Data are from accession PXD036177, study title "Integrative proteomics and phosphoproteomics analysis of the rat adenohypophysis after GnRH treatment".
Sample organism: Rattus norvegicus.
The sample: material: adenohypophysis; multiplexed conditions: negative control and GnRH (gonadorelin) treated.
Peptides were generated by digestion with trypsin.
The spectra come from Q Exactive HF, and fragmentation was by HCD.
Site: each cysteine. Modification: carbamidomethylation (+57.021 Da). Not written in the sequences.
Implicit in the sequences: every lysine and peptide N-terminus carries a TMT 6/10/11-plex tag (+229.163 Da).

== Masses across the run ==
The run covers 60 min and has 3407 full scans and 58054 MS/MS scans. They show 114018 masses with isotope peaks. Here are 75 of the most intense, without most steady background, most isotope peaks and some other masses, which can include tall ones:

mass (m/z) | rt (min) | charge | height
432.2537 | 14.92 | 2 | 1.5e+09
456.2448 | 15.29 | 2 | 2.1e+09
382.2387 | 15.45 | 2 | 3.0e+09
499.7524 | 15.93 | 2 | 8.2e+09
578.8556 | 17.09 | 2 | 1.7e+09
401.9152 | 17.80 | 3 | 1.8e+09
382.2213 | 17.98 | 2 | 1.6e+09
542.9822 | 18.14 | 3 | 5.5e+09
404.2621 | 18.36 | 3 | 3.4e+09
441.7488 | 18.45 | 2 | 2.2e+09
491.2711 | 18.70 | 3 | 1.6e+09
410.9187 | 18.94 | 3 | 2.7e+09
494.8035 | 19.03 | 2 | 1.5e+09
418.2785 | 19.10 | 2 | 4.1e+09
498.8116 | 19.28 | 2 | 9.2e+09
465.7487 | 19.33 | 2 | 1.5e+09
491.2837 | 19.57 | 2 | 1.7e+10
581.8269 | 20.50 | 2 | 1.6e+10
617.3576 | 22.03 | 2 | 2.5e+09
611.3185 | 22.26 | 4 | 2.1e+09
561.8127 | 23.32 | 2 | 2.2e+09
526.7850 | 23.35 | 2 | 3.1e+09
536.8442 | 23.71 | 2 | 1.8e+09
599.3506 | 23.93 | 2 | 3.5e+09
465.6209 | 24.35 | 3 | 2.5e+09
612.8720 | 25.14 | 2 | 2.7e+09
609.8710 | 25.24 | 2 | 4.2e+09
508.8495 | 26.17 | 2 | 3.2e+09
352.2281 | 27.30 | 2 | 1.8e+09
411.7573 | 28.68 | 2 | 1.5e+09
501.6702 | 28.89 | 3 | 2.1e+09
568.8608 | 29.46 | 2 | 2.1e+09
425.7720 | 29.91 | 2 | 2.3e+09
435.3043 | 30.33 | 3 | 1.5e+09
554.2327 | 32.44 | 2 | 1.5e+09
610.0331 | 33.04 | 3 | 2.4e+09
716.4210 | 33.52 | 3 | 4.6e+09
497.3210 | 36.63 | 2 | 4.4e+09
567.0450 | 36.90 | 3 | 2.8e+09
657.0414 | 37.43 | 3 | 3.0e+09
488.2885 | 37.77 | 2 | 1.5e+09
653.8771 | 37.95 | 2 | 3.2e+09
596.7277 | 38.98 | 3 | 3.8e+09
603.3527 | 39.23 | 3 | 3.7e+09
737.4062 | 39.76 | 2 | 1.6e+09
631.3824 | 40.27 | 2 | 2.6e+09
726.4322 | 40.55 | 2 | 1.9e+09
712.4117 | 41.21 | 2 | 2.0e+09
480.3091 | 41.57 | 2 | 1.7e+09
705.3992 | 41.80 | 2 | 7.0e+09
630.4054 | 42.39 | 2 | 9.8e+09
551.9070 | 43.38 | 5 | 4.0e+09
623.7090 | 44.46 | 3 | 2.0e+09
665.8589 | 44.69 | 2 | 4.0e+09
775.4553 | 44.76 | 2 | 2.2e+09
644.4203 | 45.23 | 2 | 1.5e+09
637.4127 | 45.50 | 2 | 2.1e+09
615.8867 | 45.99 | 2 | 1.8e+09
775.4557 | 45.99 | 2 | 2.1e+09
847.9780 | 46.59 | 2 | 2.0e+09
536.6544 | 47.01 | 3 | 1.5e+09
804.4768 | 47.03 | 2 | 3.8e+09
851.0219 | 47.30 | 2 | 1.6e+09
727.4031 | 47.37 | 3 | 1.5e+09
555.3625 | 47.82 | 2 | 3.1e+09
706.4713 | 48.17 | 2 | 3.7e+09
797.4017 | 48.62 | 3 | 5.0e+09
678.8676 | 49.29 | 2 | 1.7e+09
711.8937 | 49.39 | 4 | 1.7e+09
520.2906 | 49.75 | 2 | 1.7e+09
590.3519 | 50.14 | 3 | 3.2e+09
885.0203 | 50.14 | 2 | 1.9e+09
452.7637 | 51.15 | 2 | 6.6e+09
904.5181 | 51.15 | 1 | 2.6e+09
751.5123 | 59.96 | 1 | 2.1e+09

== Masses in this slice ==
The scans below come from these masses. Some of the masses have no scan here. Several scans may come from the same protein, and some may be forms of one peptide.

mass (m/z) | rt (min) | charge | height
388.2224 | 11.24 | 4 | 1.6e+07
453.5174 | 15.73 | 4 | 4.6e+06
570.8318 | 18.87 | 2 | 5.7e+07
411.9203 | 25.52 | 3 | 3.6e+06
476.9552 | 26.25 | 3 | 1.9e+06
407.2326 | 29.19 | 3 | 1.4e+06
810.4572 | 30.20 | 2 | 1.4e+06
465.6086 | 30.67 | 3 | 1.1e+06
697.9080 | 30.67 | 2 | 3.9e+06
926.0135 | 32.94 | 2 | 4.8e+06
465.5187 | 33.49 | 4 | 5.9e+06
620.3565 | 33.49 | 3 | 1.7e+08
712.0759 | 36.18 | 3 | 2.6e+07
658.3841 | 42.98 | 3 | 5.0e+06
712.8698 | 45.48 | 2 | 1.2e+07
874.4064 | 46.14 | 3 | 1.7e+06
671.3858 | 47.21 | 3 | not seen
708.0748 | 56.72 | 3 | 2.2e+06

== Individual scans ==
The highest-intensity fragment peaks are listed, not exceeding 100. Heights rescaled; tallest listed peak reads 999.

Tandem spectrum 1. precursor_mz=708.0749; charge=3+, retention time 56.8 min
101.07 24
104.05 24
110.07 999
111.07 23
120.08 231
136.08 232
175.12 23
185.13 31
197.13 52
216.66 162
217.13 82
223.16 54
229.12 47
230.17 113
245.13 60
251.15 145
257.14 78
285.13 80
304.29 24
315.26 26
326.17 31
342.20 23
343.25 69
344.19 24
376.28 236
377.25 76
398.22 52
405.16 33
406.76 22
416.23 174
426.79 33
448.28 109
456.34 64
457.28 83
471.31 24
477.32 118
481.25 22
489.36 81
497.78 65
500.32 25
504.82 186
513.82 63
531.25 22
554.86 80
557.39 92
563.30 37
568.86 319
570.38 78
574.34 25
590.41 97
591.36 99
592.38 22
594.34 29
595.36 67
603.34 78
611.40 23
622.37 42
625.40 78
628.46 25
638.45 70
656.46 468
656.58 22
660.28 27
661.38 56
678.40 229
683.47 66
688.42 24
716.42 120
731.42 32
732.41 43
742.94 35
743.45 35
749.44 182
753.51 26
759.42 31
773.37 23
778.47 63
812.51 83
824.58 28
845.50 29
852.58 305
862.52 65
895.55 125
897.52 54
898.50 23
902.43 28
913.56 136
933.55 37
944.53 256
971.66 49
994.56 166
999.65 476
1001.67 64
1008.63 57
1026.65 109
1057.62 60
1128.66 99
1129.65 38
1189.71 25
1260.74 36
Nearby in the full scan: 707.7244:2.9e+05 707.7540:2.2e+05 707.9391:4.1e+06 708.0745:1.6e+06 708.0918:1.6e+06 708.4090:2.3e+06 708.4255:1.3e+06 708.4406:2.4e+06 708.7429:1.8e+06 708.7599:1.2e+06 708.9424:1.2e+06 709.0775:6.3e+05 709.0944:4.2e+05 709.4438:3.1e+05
Proposed peptide: FPEILDLAPFCTLK, 99%
From: Ubiquitin carboxyl-terminal hydrolase 16 (Usp16, Q2KJ09)
Peaks accounted for:
mz,ion
120.08,immonium F
230.17,whole tag
376.28,y1
489.36,y2
497.78,y6^2
590.41,y3
603.34,b3
716.42,b4
897.52,y5
944.53,b6
994.56,y6
1057.62,b7
1128.66,b8

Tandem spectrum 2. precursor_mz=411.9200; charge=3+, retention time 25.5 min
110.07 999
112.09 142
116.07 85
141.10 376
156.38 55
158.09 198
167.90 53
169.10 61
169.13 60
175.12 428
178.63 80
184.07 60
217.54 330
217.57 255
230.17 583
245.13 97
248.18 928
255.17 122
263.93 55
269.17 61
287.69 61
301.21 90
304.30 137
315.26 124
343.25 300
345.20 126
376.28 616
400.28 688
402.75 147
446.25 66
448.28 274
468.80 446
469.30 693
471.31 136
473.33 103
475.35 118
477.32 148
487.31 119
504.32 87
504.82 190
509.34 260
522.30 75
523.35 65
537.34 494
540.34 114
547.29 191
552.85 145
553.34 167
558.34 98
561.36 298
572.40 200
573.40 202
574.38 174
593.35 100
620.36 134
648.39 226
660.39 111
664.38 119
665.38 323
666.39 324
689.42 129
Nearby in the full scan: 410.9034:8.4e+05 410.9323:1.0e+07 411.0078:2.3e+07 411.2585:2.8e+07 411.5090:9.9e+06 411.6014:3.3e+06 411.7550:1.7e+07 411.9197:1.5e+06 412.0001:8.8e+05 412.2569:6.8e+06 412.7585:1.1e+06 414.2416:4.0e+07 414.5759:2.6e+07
Proposed peptide: LTESTPK, 30%; or LGVCPTK as its M+1 isotope, 10%
From: Dynein, axonemal, heavy chain 8 (Dnah8, F1MAM6), if the peptide is right
Peaks accounted for, taking the likeliest candidate:
mz,ion
230.17,whole tag
287.69,y3^2
315.26,a1
343.25,b1
376.28,y1
446.25,y6^2
473.33,y2
574.38,y3

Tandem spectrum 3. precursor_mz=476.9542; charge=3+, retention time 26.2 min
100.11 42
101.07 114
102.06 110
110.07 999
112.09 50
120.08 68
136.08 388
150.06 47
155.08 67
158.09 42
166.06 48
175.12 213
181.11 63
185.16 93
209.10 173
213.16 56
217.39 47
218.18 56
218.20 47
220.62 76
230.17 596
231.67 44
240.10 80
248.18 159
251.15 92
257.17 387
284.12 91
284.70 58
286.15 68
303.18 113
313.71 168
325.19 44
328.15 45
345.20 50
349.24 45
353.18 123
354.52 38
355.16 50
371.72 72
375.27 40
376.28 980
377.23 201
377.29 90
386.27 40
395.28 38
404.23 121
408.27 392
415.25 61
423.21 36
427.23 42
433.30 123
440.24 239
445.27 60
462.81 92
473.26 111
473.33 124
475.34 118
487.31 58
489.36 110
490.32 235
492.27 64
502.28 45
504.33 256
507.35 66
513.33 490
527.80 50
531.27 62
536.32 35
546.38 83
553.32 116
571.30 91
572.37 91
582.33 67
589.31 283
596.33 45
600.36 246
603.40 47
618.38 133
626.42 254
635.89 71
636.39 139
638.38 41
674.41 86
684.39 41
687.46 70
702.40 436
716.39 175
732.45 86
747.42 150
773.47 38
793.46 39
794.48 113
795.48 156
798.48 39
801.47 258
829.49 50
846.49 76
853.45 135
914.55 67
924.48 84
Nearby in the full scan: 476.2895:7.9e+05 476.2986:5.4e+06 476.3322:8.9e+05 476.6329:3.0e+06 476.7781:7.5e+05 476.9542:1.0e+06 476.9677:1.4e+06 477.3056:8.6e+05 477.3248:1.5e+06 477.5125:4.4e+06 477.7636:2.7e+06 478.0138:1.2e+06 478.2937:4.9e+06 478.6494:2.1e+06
Proposed peptide: QELPENLK, 90%
From: Dynein, axonemal, heavy chain 8 (Dnah8, F1MAM6)
Peaks accounted for:
mz,ion
101.07,immonium Q
102.06,immonium E
230.17,whole tag
376.28,y1
415.25,y5^2
489.36,y2
527.80,y7-NH3^2
536.32,y7^2
600.36,b3
603.40,y3
732.45,y4
Probably mixed in: SQGSLVLHK [z=3] - b2 445.27, b3 502.28, y2 513.33, b4 589.31, y3 626.42, b5 702.40, b6 801.47, b7 914.55

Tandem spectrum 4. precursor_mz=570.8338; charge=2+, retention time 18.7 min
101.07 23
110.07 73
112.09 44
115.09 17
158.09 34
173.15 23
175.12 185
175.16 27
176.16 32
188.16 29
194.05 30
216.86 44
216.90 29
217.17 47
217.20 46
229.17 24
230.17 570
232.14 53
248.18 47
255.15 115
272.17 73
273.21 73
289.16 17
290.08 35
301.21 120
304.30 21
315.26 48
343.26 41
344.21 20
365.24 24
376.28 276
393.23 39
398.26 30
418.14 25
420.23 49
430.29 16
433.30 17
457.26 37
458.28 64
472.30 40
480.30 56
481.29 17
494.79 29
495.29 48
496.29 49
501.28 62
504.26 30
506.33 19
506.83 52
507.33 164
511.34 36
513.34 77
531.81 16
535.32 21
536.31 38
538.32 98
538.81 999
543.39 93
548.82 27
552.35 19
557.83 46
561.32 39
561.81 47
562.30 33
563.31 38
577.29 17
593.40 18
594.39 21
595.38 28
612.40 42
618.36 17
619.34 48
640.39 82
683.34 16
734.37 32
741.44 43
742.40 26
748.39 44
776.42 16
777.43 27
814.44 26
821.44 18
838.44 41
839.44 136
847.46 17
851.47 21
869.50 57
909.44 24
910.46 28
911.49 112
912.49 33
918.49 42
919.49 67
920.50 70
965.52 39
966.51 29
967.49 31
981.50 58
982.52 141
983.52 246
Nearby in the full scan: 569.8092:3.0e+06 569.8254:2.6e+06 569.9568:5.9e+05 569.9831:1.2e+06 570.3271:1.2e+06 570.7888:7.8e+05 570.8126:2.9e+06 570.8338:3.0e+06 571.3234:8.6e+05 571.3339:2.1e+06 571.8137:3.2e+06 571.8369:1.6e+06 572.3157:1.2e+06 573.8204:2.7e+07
Proposed peptide: PALETQPR, 70%; or PEALTQPR, 15%
From: Family with sequence similarity 169, member A (Fam169a, A0A8I6G2A6), if the peptide is right
Peaks accounted for, taking the likeliest candidate:
mz,ion
101.07,immonium Q
112.09,immonium R-NH3
158.09,y1-NH3
175.12,y1
230.17,whole tag
255.15,y2-NH3
272.17,y2
398.26,b2
501.28,y4
511.34,b3
640.39,b4
741.44,b5
814.44,y7
851.47,b6-H2O
869.50,b6

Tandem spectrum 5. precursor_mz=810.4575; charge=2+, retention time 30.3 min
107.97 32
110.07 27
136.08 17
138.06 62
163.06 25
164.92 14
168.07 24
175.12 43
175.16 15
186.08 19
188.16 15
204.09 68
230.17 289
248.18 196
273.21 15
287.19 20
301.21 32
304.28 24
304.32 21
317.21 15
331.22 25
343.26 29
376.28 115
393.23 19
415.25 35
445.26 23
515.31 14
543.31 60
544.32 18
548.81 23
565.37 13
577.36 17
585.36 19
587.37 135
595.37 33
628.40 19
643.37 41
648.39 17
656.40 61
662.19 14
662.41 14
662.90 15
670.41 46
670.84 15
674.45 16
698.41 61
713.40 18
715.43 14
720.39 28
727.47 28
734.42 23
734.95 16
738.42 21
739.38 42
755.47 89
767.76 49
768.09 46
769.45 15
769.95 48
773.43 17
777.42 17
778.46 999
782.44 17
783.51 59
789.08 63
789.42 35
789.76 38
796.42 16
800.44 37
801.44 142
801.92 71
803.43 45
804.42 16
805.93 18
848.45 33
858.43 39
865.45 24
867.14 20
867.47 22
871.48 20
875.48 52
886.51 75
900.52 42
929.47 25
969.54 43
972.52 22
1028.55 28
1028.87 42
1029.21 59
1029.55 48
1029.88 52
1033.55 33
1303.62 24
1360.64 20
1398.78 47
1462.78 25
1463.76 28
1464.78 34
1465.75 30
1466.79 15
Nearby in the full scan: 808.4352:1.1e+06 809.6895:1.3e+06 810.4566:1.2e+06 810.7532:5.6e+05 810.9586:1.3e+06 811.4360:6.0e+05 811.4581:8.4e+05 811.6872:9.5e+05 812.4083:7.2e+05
Proposed peptide: GQQLVMM(+15.99)PNK, 99%
From: G1 to S phase transition 1 (Gspt1, M0RC00)
Peaks accounted for:
mz,ion
230.17,whole tag
287.19,b1
376.28,y1
415.25,b2
515.31,a3
543.31,b3
587.37,y3
628.40,a4
656.40,b4
670.41,y4-CH4SO
727.47,a5
755.47,b5
778.46,p-CH4SO^2
865.45,y5
886.51,b6
900.52,y6-CH4SO
969.54,b7-CH4SO
1033.55,b7

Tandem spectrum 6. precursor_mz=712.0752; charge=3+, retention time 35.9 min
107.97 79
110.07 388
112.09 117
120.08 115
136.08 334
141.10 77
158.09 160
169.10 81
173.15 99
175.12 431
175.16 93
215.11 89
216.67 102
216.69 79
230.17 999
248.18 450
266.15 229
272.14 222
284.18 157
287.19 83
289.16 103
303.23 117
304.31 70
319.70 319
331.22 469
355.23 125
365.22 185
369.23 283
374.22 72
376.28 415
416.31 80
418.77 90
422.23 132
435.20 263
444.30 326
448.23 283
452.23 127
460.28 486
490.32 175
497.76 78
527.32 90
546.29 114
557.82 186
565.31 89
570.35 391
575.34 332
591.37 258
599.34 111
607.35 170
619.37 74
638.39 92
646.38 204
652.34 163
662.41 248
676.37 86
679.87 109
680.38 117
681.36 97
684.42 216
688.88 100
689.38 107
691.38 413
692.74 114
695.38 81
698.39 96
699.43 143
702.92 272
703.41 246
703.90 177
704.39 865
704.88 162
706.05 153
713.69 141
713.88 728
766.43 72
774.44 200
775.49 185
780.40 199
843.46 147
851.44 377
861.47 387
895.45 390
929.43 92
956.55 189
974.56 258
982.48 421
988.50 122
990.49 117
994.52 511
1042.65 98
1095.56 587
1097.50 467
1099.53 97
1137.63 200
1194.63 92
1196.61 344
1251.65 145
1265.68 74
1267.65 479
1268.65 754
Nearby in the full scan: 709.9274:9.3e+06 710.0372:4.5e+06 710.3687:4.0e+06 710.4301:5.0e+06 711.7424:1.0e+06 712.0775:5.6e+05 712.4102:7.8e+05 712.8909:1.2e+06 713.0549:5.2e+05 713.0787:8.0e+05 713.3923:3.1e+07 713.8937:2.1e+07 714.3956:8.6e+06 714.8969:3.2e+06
Proposed peptide: HANEVDVPPAVLATNK as its M+1 isotope, 99%
From: DNA 3'-5' helicase (Wrn, A0ABK0KWG5)
Peaks accounted for:
mz,ion
110.07,immonium H
230.17,whole tag
376.28,y1
448.23,b6^2
490.32,y2
497.76,b7^2
546.29,b8^2
570.35,y9^2
591.37,y3
662.41,y4
679.87,b11^2
680.38,b11^2 13C
681.36,b4
775.49,y5
895.45,b6
994.52,b7
1042.65,y8

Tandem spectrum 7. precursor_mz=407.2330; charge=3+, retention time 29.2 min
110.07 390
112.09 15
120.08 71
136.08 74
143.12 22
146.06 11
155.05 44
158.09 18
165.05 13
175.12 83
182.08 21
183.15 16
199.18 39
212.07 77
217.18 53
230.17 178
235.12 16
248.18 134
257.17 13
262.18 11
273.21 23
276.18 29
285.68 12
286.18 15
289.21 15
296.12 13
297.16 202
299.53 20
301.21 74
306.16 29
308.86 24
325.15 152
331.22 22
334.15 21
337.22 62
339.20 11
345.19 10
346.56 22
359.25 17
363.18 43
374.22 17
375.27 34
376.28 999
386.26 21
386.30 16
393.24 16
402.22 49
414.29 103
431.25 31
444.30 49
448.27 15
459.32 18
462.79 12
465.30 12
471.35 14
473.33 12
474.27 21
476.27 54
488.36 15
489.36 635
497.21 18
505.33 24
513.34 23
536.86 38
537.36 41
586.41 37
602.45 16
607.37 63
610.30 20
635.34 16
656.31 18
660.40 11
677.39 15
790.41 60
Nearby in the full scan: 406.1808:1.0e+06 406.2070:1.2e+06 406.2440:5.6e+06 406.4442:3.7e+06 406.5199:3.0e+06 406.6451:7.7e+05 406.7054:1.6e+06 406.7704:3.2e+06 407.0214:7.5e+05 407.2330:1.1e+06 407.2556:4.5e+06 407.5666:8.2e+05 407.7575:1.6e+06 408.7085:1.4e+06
Proposed peptide: TLYHLGMR, 99%
From: Dipeptidase 1 (Dpep1, P31430)
Peaks accounted for:
mz,ion
110.07,immonium H
112.09,immonium R-NH3
136.08,immonium Y
158.09,y1-NH3
175.12,y1
230.17,whole tag
306.16,y2
331.22,b1
363.18,y3
444.30,b2
476.27,y4
607.37,b3

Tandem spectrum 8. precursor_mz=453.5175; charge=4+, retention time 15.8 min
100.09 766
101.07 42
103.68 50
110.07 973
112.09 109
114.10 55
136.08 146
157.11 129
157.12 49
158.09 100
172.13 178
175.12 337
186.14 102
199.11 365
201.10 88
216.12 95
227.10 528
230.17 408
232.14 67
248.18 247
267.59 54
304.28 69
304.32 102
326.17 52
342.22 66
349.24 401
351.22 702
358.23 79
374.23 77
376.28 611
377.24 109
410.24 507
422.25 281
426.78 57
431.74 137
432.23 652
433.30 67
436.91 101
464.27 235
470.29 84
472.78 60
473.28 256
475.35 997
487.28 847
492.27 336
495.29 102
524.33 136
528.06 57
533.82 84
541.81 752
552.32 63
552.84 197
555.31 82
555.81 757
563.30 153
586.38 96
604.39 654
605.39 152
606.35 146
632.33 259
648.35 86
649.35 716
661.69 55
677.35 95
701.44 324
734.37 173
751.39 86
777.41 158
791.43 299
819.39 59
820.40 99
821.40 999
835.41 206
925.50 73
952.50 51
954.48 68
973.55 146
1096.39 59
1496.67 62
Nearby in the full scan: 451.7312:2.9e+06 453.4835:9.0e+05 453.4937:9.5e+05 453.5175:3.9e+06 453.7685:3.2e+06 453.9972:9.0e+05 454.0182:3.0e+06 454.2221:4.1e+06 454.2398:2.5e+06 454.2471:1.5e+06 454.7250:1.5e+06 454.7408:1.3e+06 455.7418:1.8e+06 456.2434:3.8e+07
Proposed peptide: KCPEHPEVK, 99%
From: Ubiquitin carboxyl-terminal hydrolase 16 (Usp16, Q2KJ09)
Peaks accounted for:
mz,ion
110.07,immonium H
230.17,whole tag
326.17,int PEV
342.22,y4-H2O^2
351.22,y4^2
374.23,b2^2
376.28,y1
475.35,y2
487.28,b4^2
555.81,b5^2
586.38,y3-H2O
604.39,y3
701.44,y4
973.55,b4

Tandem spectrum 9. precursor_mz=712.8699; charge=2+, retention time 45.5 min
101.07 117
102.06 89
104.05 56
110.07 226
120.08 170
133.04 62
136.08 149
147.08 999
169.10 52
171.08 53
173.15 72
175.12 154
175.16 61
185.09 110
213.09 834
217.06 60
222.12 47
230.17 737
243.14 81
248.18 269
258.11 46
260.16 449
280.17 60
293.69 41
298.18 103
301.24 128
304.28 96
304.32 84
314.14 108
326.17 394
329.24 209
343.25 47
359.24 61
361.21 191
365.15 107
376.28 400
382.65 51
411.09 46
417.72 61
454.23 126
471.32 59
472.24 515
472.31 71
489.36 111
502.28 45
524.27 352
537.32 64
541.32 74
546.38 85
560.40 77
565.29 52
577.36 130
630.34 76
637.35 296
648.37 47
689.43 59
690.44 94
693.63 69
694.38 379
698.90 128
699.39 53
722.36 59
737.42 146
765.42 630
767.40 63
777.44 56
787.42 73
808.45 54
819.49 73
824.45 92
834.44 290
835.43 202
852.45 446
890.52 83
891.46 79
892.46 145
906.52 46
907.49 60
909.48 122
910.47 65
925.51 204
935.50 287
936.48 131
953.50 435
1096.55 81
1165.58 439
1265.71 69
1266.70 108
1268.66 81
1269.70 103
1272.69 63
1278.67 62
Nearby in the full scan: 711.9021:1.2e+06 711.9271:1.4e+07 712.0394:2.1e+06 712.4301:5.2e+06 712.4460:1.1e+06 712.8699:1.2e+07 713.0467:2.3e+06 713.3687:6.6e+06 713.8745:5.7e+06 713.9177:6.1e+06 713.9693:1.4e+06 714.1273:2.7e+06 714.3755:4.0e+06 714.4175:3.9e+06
Proposed peptide: MYLGASTPDLQ, 99%
From: Sulfiredoxin-1 (Srxn1, A6KHM1)
Peaks accounted for:
mz,ion
101.07,immonium Q
104.05,immonium M
136.08,immonium Y
147.08,y1
185.09,int PD-CO
213.09,int PD
230.17,whole tag
243.14,y2-NH3
260.16,y2
314.14,int TPD
326.17,int PDL
361.21,b1
454.23,y4-H2O
472.24,y4
524.27,b2
637.35,b3
694.38,b4
737.42,a5
765.42,b5
824.45,a6
834.44,b6-H2O
852.45,b6
925.51,a7
953.50,b7
1165.58,b9
1278.67,b10

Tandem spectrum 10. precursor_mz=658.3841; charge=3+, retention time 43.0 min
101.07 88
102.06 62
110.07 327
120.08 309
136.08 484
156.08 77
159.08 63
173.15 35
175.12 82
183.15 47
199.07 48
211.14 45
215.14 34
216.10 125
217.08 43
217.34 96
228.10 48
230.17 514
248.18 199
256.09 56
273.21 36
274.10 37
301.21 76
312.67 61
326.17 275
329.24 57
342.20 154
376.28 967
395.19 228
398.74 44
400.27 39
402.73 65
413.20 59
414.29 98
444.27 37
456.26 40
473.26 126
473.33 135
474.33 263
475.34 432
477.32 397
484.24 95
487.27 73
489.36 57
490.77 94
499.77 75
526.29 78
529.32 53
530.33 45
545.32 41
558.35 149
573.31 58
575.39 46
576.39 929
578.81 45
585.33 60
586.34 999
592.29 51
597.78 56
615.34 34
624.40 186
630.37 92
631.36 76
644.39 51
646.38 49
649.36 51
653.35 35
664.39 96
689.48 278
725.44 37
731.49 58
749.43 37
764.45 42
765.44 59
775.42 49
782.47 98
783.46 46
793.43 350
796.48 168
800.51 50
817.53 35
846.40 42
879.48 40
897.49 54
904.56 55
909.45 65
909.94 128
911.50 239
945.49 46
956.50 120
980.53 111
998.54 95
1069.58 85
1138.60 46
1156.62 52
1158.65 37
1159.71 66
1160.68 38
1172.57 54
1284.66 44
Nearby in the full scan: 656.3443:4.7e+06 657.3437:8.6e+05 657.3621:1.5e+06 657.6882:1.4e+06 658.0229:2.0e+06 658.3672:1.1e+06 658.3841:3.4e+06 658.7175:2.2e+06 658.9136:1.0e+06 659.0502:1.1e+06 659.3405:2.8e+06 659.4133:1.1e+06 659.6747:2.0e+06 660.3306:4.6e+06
Proposed peptide: ENIPLDSASQITVK, 99%
From: Ubiquitin carboxyl-terminal hydrolase 16 (Usp16, Q2KJ09)
Peaks accounted for:
mz,ion
101.07,immonium Q
102.06,immonium E
230.17,whole tag
256.09,int DSA-H2O
274.10,int DSA
326.17,int PLD
376.28,y1
400.27,y5-H2O^2
413.20,int PLDS
473.26,b2
475.34,y2
484.24,int PLDSA
558.35,a3
576.39,y3
586.34,b3
689.48,y4
796.48,b5
800.51,y5-NH3
817.53,y5
904.56,y6
911.50,b6
980.53,b7-H2O
998.54,b7
1069.58,b8
1138.60,b9-H2O
1156.62,b9
1284.66,b10

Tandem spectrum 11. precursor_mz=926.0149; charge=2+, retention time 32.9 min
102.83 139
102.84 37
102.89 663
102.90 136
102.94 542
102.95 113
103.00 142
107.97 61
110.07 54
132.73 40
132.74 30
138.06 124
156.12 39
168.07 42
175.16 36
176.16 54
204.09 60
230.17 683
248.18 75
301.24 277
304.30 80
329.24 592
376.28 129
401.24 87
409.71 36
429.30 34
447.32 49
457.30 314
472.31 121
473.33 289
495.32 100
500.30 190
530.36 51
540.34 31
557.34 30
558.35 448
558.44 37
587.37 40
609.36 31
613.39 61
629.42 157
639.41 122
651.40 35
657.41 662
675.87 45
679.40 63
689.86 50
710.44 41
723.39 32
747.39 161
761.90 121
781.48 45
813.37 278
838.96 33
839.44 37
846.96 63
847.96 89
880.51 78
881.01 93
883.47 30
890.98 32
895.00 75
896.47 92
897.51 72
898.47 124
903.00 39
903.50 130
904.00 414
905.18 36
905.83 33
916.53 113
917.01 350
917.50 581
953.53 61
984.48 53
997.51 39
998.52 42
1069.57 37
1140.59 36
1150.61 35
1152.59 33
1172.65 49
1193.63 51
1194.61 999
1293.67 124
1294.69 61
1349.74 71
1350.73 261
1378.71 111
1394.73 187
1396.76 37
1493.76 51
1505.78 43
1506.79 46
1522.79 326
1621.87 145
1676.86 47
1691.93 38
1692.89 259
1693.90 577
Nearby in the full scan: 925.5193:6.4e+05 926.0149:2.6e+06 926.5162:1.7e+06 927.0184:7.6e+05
Proposed peptide: GNVPLAATGSSSMAK as its M+2 isotope, 50%
From: DNA 3'-5' helicase (Wrn, A0ABK0KWG5), if the peptide is right
Peaks accounted for:
mz,ion
230.17,whole tag
376.28,y1
401.24,b2
429.30,y2-H2O
447.32,y2
472.31,a3
500.30,b3
710.44,b5
781.48,b6
839.44,y6
896.47,y7
916.53,p-NH3^2
997.51,y8
998.52,y8 13C
1349.74,y12

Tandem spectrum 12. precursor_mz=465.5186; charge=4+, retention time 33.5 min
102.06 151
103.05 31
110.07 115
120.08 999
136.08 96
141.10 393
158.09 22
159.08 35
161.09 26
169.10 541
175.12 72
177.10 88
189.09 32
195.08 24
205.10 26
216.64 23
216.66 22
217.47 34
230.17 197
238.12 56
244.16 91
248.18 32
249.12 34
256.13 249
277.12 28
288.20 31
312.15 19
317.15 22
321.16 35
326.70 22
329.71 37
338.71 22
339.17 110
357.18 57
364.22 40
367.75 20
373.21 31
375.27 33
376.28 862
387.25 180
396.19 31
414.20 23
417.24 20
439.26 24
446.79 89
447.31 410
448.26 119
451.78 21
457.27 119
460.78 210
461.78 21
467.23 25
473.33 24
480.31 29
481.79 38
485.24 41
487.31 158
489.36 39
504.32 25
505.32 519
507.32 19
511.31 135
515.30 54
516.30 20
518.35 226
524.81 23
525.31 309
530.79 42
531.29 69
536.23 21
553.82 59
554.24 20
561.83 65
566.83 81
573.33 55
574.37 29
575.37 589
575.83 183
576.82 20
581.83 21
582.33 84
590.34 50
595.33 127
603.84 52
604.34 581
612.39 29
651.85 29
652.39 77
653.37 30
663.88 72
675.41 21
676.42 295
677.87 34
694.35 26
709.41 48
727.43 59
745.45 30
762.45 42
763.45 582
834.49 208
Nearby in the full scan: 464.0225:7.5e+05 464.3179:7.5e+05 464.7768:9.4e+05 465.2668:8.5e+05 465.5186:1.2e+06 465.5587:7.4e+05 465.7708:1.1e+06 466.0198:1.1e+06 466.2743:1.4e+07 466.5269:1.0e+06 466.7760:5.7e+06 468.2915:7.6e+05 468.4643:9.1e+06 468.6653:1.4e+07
Proposed peptide: KGEFETGFEK, 99%
From: G1 to S phase transition 1 (Gspt1, M0RC00)
Peaks accounted for:
mz,ion
102.06,immonium E
120.08,immonium F
230.17,whole tag
244.16,y2-H2O^2
326.70,y3^2
376.28,y1
387.25,b3^2
451.78,b4-H2O^2
460.78,b4^2
487.31,y2-H2O
505.32,y2
516.30,b5-H2O^2
525.31,b5^2
566.83,b6-H2O^2
575.83,b6^2
595.33,b7-H2O^2
604.34,b7^2
652.39,y3
677.87,b8^2
709.41,y4

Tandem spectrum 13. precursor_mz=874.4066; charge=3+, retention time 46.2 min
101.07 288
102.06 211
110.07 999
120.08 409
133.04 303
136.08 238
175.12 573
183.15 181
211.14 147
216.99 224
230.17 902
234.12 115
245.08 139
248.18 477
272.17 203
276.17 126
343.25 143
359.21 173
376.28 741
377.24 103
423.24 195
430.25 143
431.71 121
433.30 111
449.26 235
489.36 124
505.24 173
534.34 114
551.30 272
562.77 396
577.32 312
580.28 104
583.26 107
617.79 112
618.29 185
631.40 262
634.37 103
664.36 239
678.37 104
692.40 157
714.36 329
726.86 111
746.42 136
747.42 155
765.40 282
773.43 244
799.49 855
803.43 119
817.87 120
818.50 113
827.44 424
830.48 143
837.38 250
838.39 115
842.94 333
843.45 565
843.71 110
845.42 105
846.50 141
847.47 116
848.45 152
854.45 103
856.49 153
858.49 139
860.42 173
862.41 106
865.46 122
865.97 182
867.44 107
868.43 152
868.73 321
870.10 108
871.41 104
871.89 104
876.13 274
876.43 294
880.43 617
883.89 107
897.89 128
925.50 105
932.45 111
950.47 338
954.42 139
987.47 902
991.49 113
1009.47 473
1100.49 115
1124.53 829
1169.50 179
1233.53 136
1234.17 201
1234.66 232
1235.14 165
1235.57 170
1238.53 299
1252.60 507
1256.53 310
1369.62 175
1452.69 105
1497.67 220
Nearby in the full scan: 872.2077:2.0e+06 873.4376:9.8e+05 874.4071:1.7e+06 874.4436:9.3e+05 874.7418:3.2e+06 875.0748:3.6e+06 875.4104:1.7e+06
Proposed peptide: EAFSTDECSIQHCLYQFTR, 99%
From: Ubiquitin carboxyl-terminal hydrolase 16 (Usp16, Q2KJ09)
Peaks accounted for:
mz,ion
101.07,immonium Q
102.06,immonium E
110.07,immonium H
120.08,immonium F
133.04,immonium C(cam)
136.08,immonium Y
175.12,y1
230.17,whole tag
245.08,int DE
276.17,y2
359.21,b1
423.24,y3
430.25,b2
551.30,y4
562.77,y8^2
577.32,b3
617.79,y9-H2O^2
618.29,y9-NH3^2
664.36,b4
714.36,y5
726.86,y11^2
765.40,b5
817.87,b12^2
827.44,y6
862.41,b6-H2O
868.73,p-NH3^3
871.41,y13^2
880.43,b6
897.89,b13^2
954.42,b14^2
987.47,y7
1009.47,b7
1124.53,y8
1169.50,b8
1235.57,y9-NH3
1238.53,b9-H2O
1252.60,y9
1256.53,b9
1369.62,b10
1452.69,y11
1497.67,b11

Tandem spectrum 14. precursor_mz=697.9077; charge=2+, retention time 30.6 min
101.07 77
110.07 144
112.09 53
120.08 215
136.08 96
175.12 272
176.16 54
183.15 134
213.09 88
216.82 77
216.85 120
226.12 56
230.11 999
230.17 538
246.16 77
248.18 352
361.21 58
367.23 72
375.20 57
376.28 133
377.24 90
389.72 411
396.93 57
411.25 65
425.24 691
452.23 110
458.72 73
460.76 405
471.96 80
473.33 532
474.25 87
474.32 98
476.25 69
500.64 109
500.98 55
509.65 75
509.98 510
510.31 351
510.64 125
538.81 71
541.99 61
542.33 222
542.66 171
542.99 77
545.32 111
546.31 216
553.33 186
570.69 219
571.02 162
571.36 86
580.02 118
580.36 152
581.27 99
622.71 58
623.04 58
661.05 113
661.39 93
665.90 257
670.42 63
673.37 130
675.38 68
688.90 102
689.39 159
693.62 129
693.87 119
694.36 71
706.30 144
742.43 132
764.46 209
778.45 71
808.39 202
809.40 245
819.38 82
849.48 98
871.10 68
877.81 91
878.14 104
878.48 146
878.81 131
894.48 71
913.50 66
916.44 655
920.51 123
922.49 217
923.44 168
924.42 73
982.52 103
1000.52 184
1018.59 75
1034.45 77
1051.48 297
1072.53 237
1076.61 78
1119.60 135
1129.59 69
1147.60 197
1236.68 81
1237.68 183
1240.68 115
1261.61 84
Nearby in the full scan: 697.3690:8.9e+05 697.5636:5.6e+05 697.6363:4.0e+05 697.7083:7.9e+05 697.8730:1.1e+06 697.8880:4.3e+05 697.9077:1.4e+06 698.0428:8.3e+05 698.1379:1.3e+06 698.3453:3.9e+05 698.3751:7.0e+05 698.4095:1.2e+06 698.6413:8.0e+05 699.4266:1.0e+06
Proposed peptide: FSSGSNIPK, 90%
From: DNA 3'-5' helicase (Wrn, A0ABK0KWG5)
Peaks accounted for:
mz,ion
120.08,immonium F
230.17,whole tag
376.28,y1
377.24,b1
473.33,y2
688.90,p-H2O^2
689.39,p-NH3^2
809.40,b6
922.49,b7
1018.59,y8
Probably mixed in: EDKKPQNPIQDNLENYR [z=4] - y1 175.12, y3 452.23, y4 581.27, y6 808.39, y8 1051.48

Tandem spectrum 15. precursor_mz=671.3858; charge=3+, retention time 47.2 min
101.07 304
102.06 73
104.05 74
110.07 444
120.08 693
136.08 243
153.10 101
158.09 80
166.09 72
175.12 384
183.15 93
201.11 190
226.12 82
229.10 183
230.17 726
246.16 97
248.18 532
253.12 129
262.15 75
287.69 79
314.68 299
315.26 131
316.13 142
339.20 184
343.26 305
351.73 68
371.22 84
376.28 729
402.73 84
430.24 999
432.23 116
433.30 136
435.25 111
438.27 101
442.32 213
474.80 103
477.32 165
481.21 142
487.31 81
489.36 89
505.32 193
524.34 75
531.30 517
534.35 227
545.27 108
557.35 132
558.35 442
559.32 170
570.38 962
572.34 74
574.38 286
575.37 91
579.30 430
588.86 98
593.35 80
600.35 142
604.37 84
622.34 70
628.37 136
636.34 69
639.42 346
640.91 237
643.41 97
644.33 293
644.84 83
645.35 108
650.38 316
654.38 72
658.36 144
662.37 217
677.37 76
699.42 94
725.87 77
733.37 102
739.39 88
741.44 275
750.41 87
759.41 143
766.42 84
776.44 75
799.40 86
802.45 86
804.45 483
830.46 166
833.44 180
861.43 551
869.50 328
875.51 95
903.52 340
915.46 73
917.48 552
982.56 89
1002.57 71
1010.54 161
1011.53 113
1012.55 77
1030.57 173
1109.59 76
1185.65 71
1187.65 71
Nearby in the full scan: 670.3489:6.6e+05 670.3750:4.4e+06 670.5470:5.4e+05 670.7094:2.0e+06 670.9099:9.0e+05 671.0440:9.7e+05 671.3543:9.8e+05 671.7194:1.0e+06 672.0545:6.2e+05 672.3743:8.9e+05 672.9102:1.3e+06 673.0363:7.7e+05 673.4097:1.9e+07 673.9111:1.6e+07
Proposed peptide: SDVPIQLLSATNQIQR, 90%
From: Rho/Rac guanine nucleotide exchange factor 18 (Arhgef18, A0A8I5ZLL3)
Peaks accounted for:
mz,ion
101.07,immonium Q
158.09,y1-NH3
175.12,y1
230.17,whole tag
432.23,b2
531.30,b3
658.36,y5
741.44,b5
759.41,y6
830.46,y7
869.50,b6
917.48,y8
1012.55,y9-H2O
1030.57,y9

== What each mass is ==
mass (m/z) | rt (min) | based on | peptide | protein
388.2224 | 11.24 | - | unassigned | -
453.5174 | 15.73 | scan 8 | KCPEHPEVK | Usp16
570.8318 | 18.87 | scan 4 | PALETQPR (uncertain) | Fam169a, if the peptide is right
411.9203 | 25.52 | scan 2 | LTESTPK (only a guess) | Dnah8, if the peptide is right
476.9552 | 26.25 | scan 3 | QELPENLK | Dnah8
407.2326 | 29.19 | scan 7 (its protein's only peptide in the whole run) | TLYHLGMR | Dpep1 (rests on one peptide)
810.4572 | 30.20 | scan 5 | GQQLVMM(+15.99)PNK | Gspt1
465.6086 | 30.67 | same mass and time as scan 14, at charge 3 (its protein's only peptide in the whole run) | FSSGSNIPK | Wrn (rests on one peptide)
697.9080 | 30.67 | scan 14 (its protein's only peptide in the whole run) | FSSGSNIPK | Wrn (rests on one peptide)
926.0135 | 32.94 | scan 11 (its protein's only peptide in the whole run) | GNVPLAATGSSSMAK as its M+2 isotope (only a guess) | Wrn, if the peptide is right (rests on one peptide)
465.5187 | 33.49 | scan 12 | KGEFETGFEK | Gspt1
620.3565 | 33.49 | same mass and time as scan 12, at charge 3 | KGEFETGFEK | Gspt1
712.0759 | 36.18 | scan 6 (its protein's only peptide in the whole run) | HANEVDVPPAVLATNK as its M+1 isotope | Wrn (rests on one peptide)
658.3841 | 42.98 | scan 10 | ENIPLDSASQITVK | Usp16
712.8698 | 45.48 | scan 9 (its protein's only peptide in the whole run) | MYLGASTPDLQ | Srxn1 (rests on one peptide)
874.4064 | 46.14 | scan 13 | EAFSTDECSIQHCLYQFTR | Usp16
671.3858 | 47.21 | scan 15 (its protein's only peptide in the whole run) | SDVPIQLLSATNQIQR | Arhgef18 (rests on one peptide)
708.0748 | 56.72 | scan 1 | FPEILDLAPFCTLK | Usp16

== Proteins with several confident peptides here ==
- Scans 1, 8, 10 and 13: 4 peptides of Ubiquitin carboxyl-terminal hydrolase 16 (Usp16, Q2KJ09). These scans cover residues 182-195, 530-538, 626-644 and 718-731 of its 826 residues.
- Scans 5 and 12: 2 peptides of G1 to S phase transition 1 (Gspt1, M0RC00). These scans cover residues 324-333 and 466-475 of its 636 residues.
- Scans 6 and 14: 2 peptides of DNA 3'-5' helicase (Wrn, A0ABK0KWG5). These scans cover residues 1144-1152 and 1193-1208 of its 1461 residues. Scan 11 may belong here too.